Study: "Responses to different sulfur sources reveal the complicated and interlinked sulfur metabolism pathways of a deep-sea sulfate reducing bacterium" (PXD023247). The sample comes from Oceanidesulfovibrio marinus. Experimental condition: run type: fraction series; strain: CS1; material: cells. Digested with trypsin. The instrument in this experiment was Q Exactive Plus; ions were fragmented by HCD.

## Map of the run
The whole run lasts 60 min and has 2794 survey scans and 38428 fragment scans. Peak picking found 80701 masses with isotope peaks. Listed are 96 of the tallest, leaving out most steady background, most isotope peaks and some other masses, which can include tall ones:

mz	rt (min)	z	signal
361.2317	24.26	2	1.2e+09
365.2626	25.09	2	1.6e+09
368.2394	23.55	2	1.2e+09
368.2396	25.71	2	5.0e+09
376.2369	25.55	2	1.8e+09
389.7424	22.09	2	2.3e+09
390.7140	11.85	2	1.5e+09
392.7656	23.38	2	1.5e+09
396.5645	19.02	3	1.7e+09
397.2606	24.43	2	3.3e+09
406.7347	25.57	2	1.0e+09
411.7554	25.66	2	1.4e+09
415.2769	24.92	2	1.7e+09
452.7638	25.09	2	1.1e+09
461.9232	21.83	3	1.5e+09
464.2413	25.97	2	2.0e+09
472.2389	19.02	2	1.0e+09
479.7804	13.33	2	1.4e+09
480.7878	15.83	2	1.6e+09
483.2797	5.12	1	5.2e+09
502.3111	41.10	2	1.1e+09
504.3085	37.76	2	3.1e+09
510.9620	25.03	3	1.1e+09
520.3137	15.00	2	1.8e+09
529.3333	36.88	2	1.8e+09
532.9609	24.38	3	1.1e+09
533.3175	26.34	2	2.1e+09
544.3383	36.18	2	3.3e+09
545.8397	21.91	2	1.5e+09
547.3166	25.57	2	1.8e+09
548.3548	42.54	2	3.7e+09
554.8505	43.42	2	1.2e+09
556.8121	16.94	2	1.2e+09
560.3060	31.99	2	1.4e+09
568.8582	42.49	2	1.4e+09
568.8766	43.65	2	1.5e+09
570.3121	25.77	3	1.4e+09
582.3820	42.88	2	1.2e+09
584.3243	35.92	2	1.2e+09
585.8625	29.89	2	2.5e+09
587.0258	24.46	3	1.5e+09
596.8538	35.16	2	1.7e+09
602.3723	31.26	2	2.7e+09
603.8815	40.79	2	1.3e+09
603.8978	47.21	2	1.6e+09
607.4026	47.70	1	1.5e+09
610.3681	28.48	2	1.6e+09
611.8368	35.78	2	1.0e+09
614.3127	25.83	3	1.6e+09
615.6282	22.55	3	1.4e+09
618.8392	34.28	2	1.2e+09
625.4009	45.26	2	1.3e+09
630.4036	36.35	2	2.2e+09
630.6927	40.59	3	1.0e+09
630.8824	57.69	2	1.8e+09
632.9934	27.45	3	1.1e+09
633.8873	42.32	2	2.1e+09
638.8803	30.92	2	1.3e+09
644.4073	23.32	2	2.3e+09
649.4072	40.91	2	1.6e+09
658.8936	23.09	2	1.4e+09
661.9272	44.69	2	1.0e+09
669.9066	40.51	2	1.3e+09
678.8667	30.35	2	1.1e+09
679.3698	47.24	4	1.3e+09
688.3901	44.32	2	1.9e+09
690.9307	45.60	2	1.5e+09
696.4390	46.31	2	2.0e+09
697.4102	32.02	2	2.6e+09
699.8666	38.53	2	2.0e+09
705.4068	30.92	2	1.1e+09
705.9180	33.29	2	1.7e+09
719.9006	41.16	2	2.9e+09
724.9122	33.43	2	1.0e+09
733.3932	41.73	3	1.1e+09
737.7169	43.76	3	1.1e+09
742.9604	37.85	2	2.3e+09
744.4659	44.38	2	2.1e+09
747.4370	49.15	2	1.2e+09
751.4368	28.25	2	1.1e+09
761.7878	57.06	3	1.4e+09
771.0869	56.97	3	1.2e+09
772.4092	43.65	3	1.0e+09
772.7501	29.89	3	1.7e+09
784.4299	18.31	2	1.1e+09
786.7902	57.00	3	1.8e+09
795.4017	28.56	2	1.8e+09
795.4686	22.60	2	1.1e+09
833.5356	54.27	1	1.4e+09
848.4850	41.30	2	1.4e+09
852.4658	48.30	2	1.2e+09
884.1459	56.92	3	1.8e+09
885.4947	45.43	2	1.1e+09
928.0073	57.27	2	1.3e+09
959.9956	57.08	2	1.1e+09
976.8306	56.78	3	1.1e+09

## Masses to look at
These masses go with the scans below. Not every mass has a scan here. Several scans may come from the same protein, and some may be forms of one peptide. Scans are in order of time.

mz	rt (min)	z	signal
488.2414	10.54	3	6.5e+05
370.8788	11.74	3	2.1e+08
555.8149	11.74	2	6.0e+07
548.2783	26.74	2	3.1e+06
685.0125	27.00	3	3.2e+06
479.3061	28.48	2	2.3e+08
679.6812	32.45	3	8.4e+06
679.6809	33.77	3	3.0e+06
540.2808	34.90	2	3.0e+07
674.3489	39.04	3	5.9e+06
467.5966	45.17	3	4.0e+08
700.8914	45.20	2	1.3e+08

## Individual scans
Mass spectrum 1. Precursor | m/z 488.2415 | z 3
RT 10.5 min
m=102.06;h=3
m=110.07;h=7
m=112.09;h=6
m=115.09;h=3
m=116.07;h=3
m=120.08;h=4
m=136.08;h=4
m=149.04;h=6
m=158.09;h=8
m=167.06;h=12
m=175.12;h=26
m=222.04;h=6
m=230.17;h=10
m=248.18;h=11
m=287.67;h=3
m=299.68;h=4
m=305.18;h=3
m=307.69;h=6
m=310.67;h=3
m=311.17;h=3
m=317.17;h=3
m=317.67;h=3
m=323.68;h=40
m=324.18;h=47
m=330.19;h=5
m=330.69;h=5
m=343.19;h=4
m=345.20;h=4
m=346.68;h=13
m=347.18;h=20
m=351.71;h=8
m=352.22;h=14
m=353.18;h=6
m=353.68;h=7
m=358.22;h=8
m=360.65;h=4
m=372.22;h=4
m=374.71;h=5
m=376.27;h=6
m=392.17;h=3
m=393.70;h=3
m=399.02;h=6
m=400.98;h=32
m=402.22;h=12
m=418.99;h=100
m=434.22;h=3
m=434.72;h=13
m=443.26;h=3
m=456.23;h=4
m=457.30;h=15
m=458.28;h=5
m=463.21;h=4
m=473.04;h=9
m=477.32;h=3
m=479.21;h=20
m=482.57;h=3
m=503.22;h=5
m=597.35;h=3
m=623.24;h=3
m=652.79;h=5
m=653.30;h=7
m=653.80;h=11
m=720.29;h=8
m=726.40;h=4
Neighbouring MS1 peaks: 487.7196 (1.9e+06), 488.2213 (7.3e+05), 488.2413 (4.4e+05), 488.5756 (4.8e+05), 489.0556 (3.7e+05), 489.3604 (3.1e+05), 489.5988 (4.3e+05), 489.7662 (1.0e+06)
Call: (tmt)-IDREPC(cam)AC(cam)GR (90%)
Peak identities: 175.12 -> y1 | 230.17 -> tag ion | 158.09 -> y1-NH3 | 720.29 -> y6 | 112.09 -> imm(R-NH3) | 307.69 -> b3++ | 503.22 -> y8++ | 458.28 -> b2 | 726.40 -> b4-NH3 | 360.65 -> y6++ | 372.22 -> b4++ | 463.21 -> y4 | 392.17 -> y3 | 597.35 -> b3-NH3 | 102.06 -> imm(E) | 623.24 -> y5

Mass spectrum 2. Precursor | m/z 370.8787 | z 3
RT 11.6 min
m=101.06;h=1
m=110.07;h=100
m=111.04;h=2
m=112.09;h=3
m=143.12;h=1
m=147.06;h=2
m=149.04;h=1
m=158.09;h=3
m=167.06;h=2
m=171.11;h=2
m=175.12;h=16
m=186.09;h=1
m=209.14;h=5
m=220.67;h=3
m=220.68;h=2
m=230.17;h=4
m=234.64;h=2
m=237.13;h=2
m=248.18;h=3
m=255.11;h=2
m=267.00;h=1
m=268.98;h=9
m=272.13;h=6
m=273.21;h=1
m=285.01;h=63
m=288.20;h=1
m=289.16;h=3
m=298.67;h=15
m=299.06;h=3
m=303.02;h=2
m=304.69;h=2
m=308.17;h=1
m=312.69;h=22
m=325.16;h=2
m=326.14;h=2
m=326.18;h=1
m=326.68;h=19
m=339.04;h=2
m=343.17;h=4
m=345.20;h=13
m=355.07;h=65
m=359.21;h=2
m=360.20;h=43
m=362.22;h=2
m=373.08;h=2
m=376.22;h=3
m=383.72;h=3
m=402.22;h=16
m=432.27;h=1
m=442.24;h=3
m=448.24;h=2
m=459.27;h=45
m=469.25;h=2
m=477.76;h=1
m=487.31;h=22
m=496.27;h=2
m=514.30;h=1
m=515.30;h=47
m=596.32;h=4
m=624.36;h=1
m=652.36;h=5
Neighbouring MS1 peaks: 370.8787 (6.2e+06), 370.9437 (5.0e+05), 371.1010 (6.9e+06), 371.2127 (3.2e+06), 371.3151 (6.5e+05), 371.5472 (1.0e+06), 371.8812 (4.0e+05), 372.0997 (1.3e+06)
Call: (tmt)-N(deam)GLHVANR (99%)
Peak identities: 110.07 -> imm(H) | 515.30 -> b3 | 459.27 -> y4 | 360.20 -> y3 | 487.31 -> a3 | 326.68 -> b4++ | 175.12 -> y1 | 402.22 -> b2 | 298.67 -> y5++ | 345.20 -> b1 | 272.13 -> y2-NH3 | 209.14 -> internal HV-CO | 652.36 -> b4 | 343.17 -> y3-NH3 | 596.32 -> y5 | 230.17 -> tag ion | 158.09 -> y1-NH3 | 289.16 -> y2 | 112.09 -> imm(R-NH3) | 442.24 -> y4-NH3 | 383.72 -> y7++ | 376.22 -> b5++ | 237.13 -> internal HV | 171.11 -> internal GL | 308.17 -> internal GLH | 186.09 -> internal AN | 143.12 -> internal GL-CO | 624.36 -> a4

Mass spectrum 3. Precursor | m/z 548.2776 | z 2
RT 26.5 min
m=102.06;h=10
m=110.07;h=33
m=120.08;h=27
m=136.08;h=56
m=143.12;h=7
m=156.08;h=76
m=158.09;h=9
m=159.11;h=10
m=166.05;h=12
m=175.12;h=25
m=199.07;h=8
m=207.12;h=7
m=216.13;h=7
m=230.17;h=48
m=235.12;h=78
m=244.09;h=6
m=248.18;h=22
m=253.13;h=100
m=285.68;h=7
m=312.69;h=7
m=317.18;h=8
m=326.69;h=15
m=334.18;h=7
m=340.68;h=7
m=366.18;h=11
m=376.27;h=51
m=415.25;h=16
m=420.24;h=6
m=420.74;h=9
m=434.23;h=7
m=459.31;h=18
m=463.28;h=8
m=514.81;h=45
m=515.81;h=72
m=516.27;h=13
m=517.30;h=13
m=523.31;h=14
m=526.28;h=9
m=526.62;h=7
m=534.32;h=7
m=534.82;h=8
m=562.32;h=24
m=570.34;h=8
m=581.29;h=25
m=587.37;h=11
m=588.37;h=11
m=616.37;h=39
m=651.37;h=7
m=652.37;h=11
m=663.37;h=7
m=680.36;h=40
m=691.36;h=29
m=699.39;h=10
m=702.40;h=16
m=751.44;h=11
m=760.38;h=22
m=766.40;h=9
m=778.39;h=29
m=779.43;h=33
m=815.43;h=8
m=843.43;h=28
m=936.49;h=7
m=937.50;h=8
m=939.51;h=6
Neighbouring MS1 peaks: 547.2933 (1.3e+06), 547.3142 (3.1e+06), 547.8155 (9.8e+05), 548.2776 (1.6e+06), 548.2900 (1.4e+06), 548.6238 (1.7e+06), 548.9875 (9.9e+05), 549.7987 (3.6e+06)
Call: (tmt)-GM(ox)FVYPH (99%)
Peak identities: 253.13 -> y2 | 235.12 -> y2-H2O | 156.08 -> y1 | 136.08 -> imm(Y) | 230.17 -> tag ion | 680.36 -> b4 | 616.37 -> b4-CH4SO | 110.07 -> imm(H) | 779.43 -> b5-CH4SO | 843.43 -> b5 | 120.08 -> imm(F) | 581.29 -> b3 | 517.30 -> b3-CH4SO | 652.37 -> a4 | 815.43 -> a5 | 434.23 -> b2

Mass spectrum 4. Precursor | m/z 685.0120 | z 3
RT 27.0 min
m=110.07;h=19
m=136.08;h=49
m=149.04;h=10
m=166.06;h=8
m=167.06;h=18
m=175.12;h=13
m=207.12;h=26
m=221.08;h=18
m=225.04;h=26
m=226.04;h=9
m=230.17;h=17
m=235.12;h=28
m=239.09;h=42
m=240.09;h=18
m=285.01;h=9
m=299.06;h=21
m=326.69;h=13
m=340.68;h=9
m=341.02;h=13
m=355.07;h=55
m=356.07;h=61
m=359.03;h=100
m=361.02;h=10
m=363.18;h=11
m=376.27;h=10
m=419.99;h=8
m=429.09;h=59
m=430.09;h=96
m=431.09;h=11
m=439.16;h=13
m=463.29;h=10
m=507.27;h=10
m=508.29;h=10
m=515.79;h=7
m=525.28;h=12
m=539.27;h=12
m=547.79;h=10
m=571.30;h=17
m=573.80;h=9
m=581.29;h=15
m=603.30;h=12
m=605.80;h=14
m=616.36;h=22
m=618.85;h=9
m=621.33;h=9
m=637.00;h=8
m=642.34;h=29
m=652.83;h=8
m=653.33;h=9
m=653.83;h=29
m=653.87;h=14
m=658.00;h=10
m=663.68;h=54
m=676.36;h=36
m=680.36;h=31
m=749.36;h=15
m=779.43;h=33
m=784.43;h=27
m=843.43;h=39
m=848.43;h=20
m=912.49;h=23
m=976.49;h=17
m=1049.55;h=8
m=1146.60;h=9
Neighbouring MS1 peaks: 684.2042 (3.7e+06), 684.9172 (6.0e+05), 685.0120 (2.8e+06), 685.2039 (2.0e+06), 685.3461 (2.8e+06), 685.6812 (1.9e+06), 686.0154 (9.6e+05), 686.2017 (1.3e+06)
Relative to scan 3, the neutral mass is about 957.47 Da heavier. The peaks in common include that scan's b3, b4 and b5.
Call: (tmt)-GM(ox)FVYPHQVEQVM(ox)AR (99%)
Peak identities: 663.68 -> parent-CH4SO+++ | 136.08 -> imm(Y) | 843.43 -> b5 | 779.43 -> b5-CH4SO | 680.36 -> b4 | 784.43 -> y7-CH4SO | 912.49 -> y8-CH4SO | 616.36 -> b4-CH4SO | 848.43 -> y7 | 110.07 -> imm(H) | 976.49 -> y8 | 230.17 -> tag ion | 581.29 -> b3 | 749.36 -> y6 | 605.80 -> y10++ | 175.12 -> y1 | 539.27 -> b7++ | 603.30 -> b8++ | 573.80 -> y10-CH4SO++ | 1146.60 -> y10-CH4SO | 652.83 -> b9++ | 1049.55 -> y9-CH4SO

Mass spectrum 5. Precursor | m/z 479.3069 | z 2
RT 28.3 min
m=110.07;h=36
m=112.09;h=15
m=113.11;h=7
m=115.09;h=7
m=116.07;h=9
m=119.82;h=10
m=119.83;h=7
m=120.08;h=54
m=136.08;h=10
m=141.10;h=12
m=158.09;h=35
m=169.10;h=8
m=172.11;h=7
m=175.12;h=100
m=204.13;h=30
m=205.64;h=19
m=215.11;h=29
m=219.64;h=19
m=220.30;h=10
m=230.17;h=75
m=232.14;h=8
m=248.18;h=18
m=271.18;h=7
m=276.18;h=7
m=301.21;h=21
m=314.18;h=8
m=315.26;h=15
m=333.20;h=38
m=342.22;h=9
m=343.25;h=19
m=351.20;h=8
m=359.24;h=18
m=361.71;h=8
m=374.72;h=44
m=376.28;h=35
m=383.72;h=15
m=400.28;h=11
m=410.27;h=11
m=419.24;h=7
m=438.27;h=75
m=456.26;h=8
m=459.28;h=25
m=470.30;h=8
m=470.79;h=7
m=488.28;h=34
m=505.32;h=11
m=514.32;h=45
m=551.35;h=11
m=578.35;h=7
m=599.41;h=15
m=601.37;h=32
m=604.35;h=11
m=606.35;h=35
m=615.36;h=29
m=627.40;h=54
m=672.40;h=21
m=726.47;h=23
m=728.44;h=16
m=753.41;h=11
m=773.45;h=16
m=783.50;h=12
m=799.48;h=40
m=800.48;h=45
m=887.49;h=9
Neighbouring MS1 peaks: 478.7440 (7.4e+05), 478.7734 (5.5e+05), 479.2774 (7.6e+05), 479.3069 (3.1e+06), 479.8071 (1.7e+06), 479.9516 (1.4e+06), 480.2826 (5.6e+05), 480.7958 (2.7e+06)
Call: (tmt)-LGNIVGR (99%)
Peak identities: 175.12 -> y1 | 230.17 -> tag ion | 627.40 -> b4 | 514.32 -> b3 | 158.09 -> y1-NH3 | 215.11 -> y2-NH3 | 615.36 -> y6 | 726.47 -> b5 | 343.25 -> b1 | 599.41 -> a4 | 315.26 -> a1 | 112.09 -> imm(R-NH3) | 783.50 -> b6 | 400.28 -> b2 | 470.30 -> parent-H2O++ | 232.14 -> y2 | 314.18 -> y3-NH3 | 470.79 -> parent-NH3++

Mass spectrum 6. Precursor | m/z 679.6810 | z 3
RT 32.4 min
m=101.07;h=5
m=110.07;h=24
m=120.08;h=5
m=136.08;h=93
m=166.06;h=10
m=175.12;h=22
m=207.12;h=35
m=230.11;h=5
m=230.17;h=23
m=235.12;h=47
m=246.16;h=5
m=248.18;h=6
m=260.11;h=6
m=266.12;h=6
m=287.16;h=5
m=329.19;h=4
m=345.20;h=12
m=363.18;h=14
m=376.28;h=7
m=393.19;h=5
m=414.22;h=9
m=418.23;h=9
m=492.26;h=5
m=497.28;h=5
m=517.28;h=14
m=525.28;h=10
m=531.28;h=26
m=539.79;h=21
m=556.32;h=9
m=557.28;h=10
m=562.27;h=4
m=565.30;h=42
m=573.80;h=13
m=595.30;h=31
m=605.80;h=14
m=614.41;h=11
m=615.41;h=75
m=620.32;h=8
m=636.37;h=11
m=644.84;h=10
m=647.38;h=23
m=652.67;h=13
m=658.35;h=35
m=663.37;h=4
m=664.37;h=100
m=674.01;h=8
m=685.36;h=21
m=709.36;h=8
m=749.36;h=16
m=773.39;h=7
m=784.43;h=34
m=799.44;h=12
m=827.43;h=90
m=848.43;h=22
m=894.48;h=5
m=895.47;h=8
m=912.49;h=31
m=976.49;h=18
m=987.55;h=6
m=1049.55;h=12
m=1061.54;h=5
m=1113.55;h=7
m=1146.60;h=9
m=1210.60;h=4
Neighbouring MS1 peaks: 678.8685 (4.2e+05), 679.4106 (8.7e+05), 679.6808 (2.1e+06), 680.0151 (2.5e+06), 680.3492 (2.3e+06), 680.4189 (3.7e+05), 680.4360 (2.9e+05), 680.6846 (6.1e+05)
Against scan 4, this peptide measures about 15.99 Da lighter. Shared peaks include that scan's y1, y6, y7, y8 and y10++. Moved by the same mass, divided by the ion's charge: scan 4's b3 to 565.30, b4 to 664.37, b5 to 827.43, b7++ to 531.28, b8++ to 595.30.
Call: (tmt)-GMFVYPHQVEQVM(ox)AR (99%)
Peak identities: 664.37 -> b4 | 136.08 -> imm(Y) | 827.43 -> b5 | 235.12 -> internal PH | 565.30 -> b3 | 207.12 -> internal PH-CO | 658.35 -> parent-CH4SO+++ | 784.43 -> y7-CH4SO | 912.49 -> y8-CH4SO | 595.30 -> b8++ | 531.28 -> b7++ | 110.07 -> imm(H) | 230.17 -> tag ion | 848.43 -> y7 | 175.12 -> y1 | 685.36 -> y6-CH4SO | 976.49 -> y8 | 749.36 -> y6 | 605.80 -> y10++ | 363.18 -> internal PHQ | 573.80 -> y10-CH4SO++ | 1049.55 -> y9-CH4SO | 799.44 -> a5 | 636.37 -> a4 | 557.28 -> y9++ | 525.28 -> y9-CH4SO++ | 644.84 -> b9++ | 1146.60 -> y10-CH4SO | 556.32 -> y5-CH4SO | 418.23 -> b2 | 620.32 -> y5 | 674.01 -> parent-NH3+++ | 709.36 -> b10++ | 773.39 -> b11++ | 1113.55 -> y9 | 266.12 -> internal HQ | 492.26 -> y4 | 101.07 -> imm(Q) | 393.19 -> y3 | 246.16 -> y2 | 120.08 -> imm(F) | 1061.54 -> b7 | 1210.60 -> y10 | 329.19 -> y3-CH4SO

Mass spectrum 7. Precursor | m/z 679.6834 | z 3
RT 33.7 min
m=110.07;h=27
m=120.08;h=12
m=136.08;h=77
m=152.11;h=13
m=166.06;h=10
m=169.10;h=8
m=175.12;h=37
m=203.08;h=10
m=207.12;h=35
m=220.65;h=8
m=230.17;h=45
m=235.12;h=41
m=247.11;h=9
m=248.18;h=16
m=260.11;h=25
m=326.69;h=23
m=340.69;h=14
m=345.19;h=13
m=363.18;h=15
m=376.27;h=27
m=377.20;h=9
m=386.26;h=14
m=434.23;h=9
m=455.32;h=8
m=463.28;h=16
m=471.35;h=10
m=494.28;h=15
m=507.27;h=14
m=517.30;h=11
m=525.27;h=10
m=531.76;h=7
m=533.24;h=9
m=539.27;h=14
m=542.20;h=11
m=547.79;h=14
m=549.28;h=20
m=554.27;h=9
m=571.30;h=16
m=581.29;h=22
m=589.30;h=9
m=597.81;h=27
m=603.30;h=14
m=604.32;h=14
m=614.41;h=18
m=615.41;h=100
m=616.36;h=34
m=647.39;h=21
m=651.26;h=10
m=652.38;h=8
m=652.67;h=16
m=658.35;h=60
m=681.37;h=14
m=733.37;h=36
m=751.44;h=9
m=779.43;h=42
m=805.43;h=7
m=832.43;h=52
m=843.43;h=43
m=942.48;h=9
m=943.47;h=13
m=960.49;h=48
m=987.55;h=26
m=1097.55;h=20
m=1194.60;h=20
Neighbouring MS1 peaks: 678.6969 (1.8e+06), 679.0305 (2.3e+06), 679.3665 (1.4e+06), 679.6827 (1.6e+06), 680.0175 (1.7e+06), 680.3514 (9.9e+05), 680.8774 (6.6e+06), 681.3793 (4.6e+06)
Relative to scan 4, this peptide measures about 15.99 Da lighter. Shared peaks include that scan's b3, b5, b7++, b8++ and y1. Shifted by that mass, divided by the ion's charge: that scan's y6 to 733.37, y7 to 832.43, y8 to 960.49, y10++ to 597.81.
Call: (tmt)-GM(ox)FVYPHQVEQVMAR (99%)
Peak identities: 136.08 -> imm(Y) | 658.35 -> parent-CH4SO+++ | 832.43 -> y7 | 960.49 -> y8 | 230.17 -> tag ion | 843.43 -> b5 | 779.43 -> b5-CH4SO | 175.12 -> y1 | 733.37 -> y6 | 616.36 -> b4-CH4SO | 110.07 -> imm(H) | 597.81 -> y10++ | 581.29 -> b3 | 549.28 -> y9++ | 1194.60 -> y10 | 1097.55 -> y9 | 363.18 -> internal PHQ | 539.27 -> b7++ | 603.30 -> b8++ | 604.32 -> y5 | 943.47 -> y8-NH3 | 120.08 -> imm(F) | 517.30 -> b3-CH4SO | 942.48 -> y8-H2O | 377.20 -> y3 | 434.23 -> b2 | 589.30 -> y10-NH3++

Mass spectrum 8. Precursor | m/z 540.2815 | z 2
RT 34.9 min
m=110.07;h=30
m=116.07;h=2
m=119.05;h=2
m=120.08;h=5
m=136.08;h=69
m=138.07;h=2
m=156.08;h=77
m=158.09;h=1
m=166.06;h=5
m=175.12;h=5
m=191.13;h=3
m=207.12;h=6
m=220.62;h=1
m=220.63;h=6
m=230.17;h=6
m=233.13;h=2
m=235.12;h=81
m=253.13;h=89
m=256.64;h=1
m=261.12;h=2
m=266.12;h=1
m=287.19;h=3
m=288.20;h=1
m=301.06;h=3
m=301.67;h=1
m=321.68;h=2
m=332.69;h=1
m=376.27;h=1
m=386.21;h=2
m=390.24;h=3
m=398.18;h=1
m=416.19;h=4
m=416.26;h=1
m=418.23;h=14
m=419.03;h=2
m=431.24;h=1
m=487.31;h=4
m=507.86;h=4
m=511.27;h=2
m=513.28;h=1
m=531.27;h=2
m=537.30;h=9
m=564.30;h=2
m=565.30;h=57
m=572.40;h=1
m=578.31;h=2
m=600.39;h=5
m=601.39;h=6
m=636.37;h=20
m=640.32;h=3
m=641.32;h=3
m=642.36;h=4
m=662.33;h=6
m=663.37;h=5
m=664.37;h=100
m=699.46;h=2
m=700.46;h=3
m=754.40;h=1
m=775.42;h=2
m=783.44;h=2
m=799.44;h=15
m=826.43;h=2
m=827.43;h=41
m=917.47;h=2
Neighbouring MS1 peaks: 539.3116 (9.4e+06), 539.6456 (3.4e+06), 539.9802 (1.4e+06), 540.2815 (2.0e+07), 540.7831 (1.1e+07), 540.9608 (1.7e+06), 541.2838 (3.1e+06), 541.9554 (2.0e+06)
Compared with scan 3, the neutral mass is about 15.99 Da lighter. The peaks in common include scan 3's y1 and y2. Moved by the same mass: scan 3's b2 to 418.23, b3 to 565.30, b4 to 664.37, b5 to 827.43.
Call: (tmt)-GMFVYPH (98%)
Peak identities: 664.37 -> b4 | 253.13 -> y2 | 235.12 -> y2-H2O | 156.08 -> y1 | 136.08 -> imm(Y) | 565.30 -> b3 | 827.43 -> b5 | 110.07 -> imm(H) | 636.37 -> a4 | 799.44 -> a5 | 418.23 -> b2 | 537.30 -> a3 | 230.17 -> tag ion | 662.33 -> y5 | 120.08 -> imm(F) | 416.19 -> y3 | 390.24 -> a2 | 287.19 -> b1 | 138.07 -> y1-H2O | 261.12 -> internal YP | 233.13 -> internal YP-CO | 531.27 -> parent-H2O++ | 398.18 -> y3-H2O

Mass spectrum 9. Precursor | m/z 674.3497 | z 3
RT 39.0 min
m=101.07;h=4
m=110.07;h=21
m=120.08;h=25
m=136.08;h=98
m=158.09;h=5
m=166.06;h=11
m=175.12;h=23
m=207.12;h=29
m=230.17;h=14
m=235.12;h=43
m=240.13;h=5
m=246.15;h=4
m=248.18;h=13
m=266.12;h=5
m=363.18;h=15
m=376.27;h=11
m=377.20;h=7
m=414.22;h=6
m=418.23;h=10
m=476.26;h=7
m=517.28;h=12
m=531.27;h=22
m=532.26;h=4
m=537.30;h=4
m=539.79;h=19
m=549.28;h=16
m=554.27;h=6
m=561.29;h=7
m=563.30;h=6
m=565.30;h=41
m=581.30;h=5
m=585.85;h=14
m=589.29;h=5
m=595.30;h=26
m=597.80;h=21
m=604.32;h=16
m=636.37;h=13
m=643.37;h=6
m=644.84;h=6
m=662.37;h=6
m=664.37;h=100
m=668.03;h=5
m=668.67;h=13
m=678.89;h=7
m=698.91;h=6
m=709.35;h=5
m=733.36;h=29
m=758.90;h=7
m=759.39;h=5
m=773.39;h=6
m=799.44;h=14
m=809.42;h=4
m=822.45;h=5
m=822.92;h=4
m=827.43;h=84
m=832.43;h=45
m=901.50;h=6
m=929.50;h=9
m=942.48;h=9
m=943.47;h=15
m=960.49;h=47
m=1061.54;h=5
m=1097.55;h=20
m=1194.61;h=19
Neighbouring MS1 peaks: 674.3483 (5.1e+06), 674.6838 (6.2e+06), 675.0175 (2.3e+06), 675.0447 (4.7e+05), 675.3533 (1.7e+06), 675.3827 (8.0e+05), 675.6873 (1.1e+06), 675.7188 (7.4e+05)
Against scan 6, the neutral mass is about 15.99 Da lighter. Recurring here: scan 6's b7, b7++, b8++, b9++, b10++, b11++, y1 and y2. Shifted by that mass: scan 6's y3 to 377.20, y4 to 476.26, y5 to 604.32, y6 to 733.36, y7 to 832.43.
Call: (tmt)-GMFVYPHQVEQVMAR (99%)
Peak identities: 664.37 -> b4 | 136.08 -> imm(Y) | 827.43 -> b5 | 960.49 -> y8 | 832.43 -> y7 | 235.12 -> internal PH | 565.30 -> b3 | 207.12 -> internal PH-CO | 733.36 -> y6 | 595.30 -> b8++ | 120.08 -> imm(F) | 175.12 -> y1 | 531.27 -> b7++ | 597.80 -> y10++ | 110.07 -> imm(H) | 1097.55 -> y9 | 1194.61 -> y10 | 604.32 -> y5 | 549.28 -> y9++ | 943.47 -> y8-NH3 | 363.18 -> internal PHQ | 230.17 -> tag ion | 799.44 -> a5 | 668.67 -> parent-NH3+++ | 636.37 -> a4 | 418.23 -> b2 | 942.48 -> y8-H2O | 377.20 -> y3 | 476.26 -> y4 | 644.84 -> b9++ | 773.39 -> b11++ | 589.29 -> y10-NH3++ | 266.12 -> internal HQ | 709.35 -> b10++ | 158.09 -> y1-NH3 | 1061.54 -> b7 | 246.15 -> y2 | 101.07 -> imm(Q) | 822.92 -> b12++ | 809.42 -> b5-H2O | 537.30 -> a3

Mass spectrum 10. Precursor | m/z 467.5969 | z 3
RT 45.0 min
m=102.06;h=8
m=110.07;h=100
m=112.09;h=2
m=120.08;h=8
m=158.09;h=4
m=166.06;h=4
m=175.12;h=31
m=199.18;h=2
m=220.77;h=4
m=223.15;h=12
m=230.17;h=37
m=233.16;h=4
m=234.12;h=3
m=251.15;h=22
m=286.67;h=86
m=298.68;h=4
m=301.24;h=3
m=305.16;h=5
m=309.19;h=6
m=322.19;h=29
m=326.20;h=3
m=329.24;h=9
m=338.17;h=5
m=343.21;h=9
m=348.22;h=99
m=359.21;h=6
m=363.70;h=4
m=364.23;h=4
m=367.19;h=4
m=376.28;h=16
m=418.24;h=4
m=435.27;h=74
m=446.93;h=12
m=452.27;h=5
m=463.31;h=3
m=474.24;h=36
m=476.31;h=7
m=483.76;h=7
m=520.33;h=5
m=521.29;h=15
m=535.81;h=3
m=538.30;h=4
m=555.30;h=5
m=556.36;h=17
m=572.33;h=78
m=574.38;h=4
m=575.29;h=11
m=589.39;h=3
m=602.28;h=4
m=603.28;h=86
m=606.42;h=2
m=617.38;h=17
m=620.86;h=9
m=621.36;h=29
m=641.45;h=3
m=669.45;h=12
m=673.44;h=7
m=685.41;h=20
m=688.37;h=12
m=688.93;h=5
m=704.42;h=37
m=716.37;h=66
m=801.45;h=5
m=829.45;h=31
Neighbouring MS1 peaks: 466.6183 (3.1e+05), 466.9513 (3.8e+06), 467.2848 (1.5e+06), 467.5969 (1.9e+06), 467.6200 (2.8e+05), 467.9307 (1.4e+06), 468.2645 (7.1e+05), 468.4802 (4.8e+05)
Call: (tmt)-EDELLHLFR (99%)
Peak identities: 110.07 -> imm(H) | 603.28 -> b3 | 286.67 -> y4++ | 572.33 -> y4 | 435.27 -> y3 | 716.37 -> b4 | 230.17 -> tag ion | 474.24 -> b2 | 829.45 -> b5 | 175.12 -> y1 | 322.19 -> y2 | 251.15 -> internal LH | 685.41 -> y5 | 223.15 -> internal LH-CO | 688.37 -> a4 | 575.29 -> a3 | 343.21 -> y5++ | 102.06 -> imm(E) | 120.08 -> imm(F) | 483.76 -> b6++ | 359.21 -> b1 | 801.45 -> a5 | 555.30 -> y4-NH3 | 305.16 -> y2-NH3 | 418.24 -> y3-NH3 | 364.23 -> internal LLH | 158.09 -> y1-NH3 | 112.09 -> imm(R-NH3)

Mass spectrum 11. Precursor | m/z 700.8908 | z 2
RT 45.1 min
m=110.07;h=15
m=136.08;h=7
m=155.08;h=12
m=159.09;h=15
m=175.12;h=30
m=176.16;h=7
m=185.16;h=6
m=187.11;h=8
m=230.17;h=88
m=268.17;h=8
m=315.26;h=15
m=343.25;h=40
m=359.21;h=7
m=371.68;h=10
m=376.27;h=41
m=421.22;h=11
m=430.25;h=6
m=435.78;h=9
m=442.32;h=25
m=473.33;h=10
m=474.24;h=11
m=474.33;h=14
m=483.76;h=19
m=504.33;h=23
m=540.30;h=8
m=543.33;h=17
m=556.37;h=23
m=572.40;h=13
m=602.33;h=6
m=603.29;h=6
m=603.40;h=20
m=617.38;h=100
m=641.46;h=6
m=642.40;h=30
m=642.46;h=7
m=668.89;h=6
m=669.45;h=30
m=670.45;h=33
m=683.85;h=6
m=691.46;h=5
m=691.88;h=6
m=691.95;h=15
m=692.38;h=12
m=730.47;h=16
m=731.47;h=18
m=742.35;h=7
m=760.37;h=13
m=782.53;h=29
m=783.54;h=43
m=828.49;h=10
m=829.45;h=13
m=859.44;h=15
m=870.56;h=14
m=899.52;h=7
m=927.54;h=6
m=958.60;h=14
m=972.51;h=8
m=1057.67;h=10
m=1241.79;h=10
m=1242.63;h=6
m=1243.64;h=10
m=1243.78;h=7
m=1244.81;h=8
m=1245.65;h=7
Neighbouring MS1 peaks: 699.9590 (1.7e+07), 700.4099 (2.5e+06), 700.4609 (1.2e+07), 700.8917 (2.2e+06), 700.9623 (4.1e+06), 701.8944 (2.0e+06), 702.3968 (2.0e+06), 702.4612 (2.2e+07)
Same neutral mass as scan 10, at another charge and at about the same time. Recurring here: scan 10's b1, b2, b3, b5, b6++ and y1.
Call: (tmt)-EDELLHLFR (90%)
Peak identities: 230.17 -> tag ion | 175.12 -> y1 | 483.76 -> b6++ | 110.07 -> imm(H) | 829.45 -> b5 | 692.38 -> parent-NH3++ | 474.24 -> b2 | 540.30 -> b7++ | 359.21 -> b1 | 691.88 -> parent-H2O++ | 927.54 -> y7 | 603.29 -> b3
Likely interfering peptide: (tmt)-EAIVWATNNPGIVQK(tmt), 3+, precursor 700.07. Ions: 376.27 -> y1 | 430.25 -> b2 | 504.33 -> y2 | 543.33 -> b3 | 603.40 -> y3 | 642.40 -> b4 | 870.56 -> y6 | 899.52 -> b6

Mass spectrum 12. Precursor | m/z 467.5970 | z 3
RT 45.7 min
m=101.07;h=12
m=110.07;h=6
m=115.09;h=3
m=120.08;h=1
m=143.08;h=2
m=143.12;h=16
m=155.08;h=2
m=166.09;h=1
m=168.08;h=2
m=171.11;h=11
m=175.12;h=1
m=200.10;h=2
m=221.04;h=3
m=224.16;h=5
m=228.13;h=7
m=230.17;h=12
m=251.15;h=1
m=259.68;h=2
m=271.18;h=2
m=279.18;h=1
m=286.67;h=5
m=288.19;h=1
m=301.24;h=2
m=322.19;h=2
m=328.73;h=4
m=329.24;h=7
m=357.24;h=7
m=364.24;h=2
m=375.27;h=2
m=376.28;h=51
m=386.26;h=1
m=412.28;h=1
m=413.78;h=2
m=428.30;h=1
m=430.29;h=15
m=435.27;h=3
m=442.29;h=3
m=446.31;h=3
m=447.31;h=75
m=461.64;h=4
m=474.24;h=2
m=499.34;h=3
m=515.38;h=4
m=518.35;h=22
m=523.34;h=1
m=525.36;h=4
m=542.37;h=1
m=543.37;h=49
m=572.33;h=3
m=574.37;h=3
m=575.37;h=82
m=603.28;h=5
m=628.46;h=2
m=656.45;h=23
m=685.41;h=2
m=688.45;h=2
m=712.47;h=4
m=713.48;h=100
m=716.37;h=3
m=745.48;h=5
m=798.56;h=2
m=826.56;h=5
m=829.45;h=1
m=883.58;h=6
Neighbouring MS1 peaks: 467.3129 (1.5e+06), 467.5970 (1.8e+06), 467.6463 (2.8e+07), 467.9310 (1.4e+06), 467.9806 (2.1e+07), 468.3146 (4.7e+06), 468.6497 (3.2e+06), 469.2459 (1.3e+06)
The same precursor as scan 10. The peaks in common include scan 10's b4, b5, y1, y2, y3, y4, y4++ and y5.
Call: (tmt)-EDELLHLFR (90%)
Peak identities: 230.17 -> tag ion | 110.07 -> imm(H) | 603.28 -> b3 | 286.67 -> y4++ | 435.27 -> y3 | 716.37 -> b4 | 572.33 -> y4 | 322.19 -> y2 | 685.41 -> y5 | 474.24 -> b2 | 175.12 -> y1 | 120.08 -> imm(F) | 829.45 -> b5

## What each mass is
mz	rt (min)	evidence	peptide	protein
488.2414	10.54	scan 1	(tmt)-IDREPC(cam)AC(cam)GR	Phenylacetate--CoA ligase (A0A6P1ZHX6)
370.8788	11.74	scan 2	(tmt)-N(deam)GLHVANR	Phenylacetate--CoA ligase (A0A6P1ZHX6)
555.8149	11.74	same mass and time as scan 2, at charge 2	(tmt)-N(deam)GLHVANR	Phenylacetate--CoA ligase (A0A6P1ZHX6)
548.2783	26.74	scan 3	(tmt)-GM(ox)FVYPH	Phenylacetate--CoA ligase (A0A6P1ZHX6)
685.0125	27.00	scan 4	(tmt)-GM(ox)FVYPHQVEQVM(ox)AR	Phenylacetate--CoA ligase (A0A6P1ZHX6)
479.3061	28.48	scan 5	(tmt)-LGNIVGR	Phenylacetate--CoA ligase (A0A6P1ZHX6)
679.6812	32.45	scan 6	(tmt)-GMFVYPHQVEQVM(ox)AR	Phenylacetate--CoA ligase (A0A6P1ZHX6)
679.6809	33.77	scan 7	(tmt)-GM(ox)FVYPHQVEQVMAR	Phenylacetate--CoA ligase (A0A6P1ZHX6)
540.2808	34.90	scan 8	(tmt)-GMFVYPH	Phenylacetate--CoA ligase (A0A6P1ZHX6)
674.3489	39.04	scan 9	(tmt)-GMFVYPHQVEQVMAR	Phenylacetate--CoA ligase (A0A6P1ZHX6)
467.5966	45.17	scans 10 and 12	(tmt)-EDELLHLFR	Phenylacetate--CoA ligase (A0A6P1ZHX6)
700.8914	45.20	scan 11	(tmt)-EDELLHLFR	Phenylacetate--CoA ligase (A0A6P1ZHX6)

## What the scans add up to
- Scans 1, 2, 3, 4, 5, 6, 7, 8, 9, 10, 11 and 12: 6 peptides of Phenylacetate--CoA ligase (DQK91_10110, A0A6P1ZHX6). These scans cover residues 256-263, 307-316, 321-327, 336-350 and 382-390 of its 421 residues.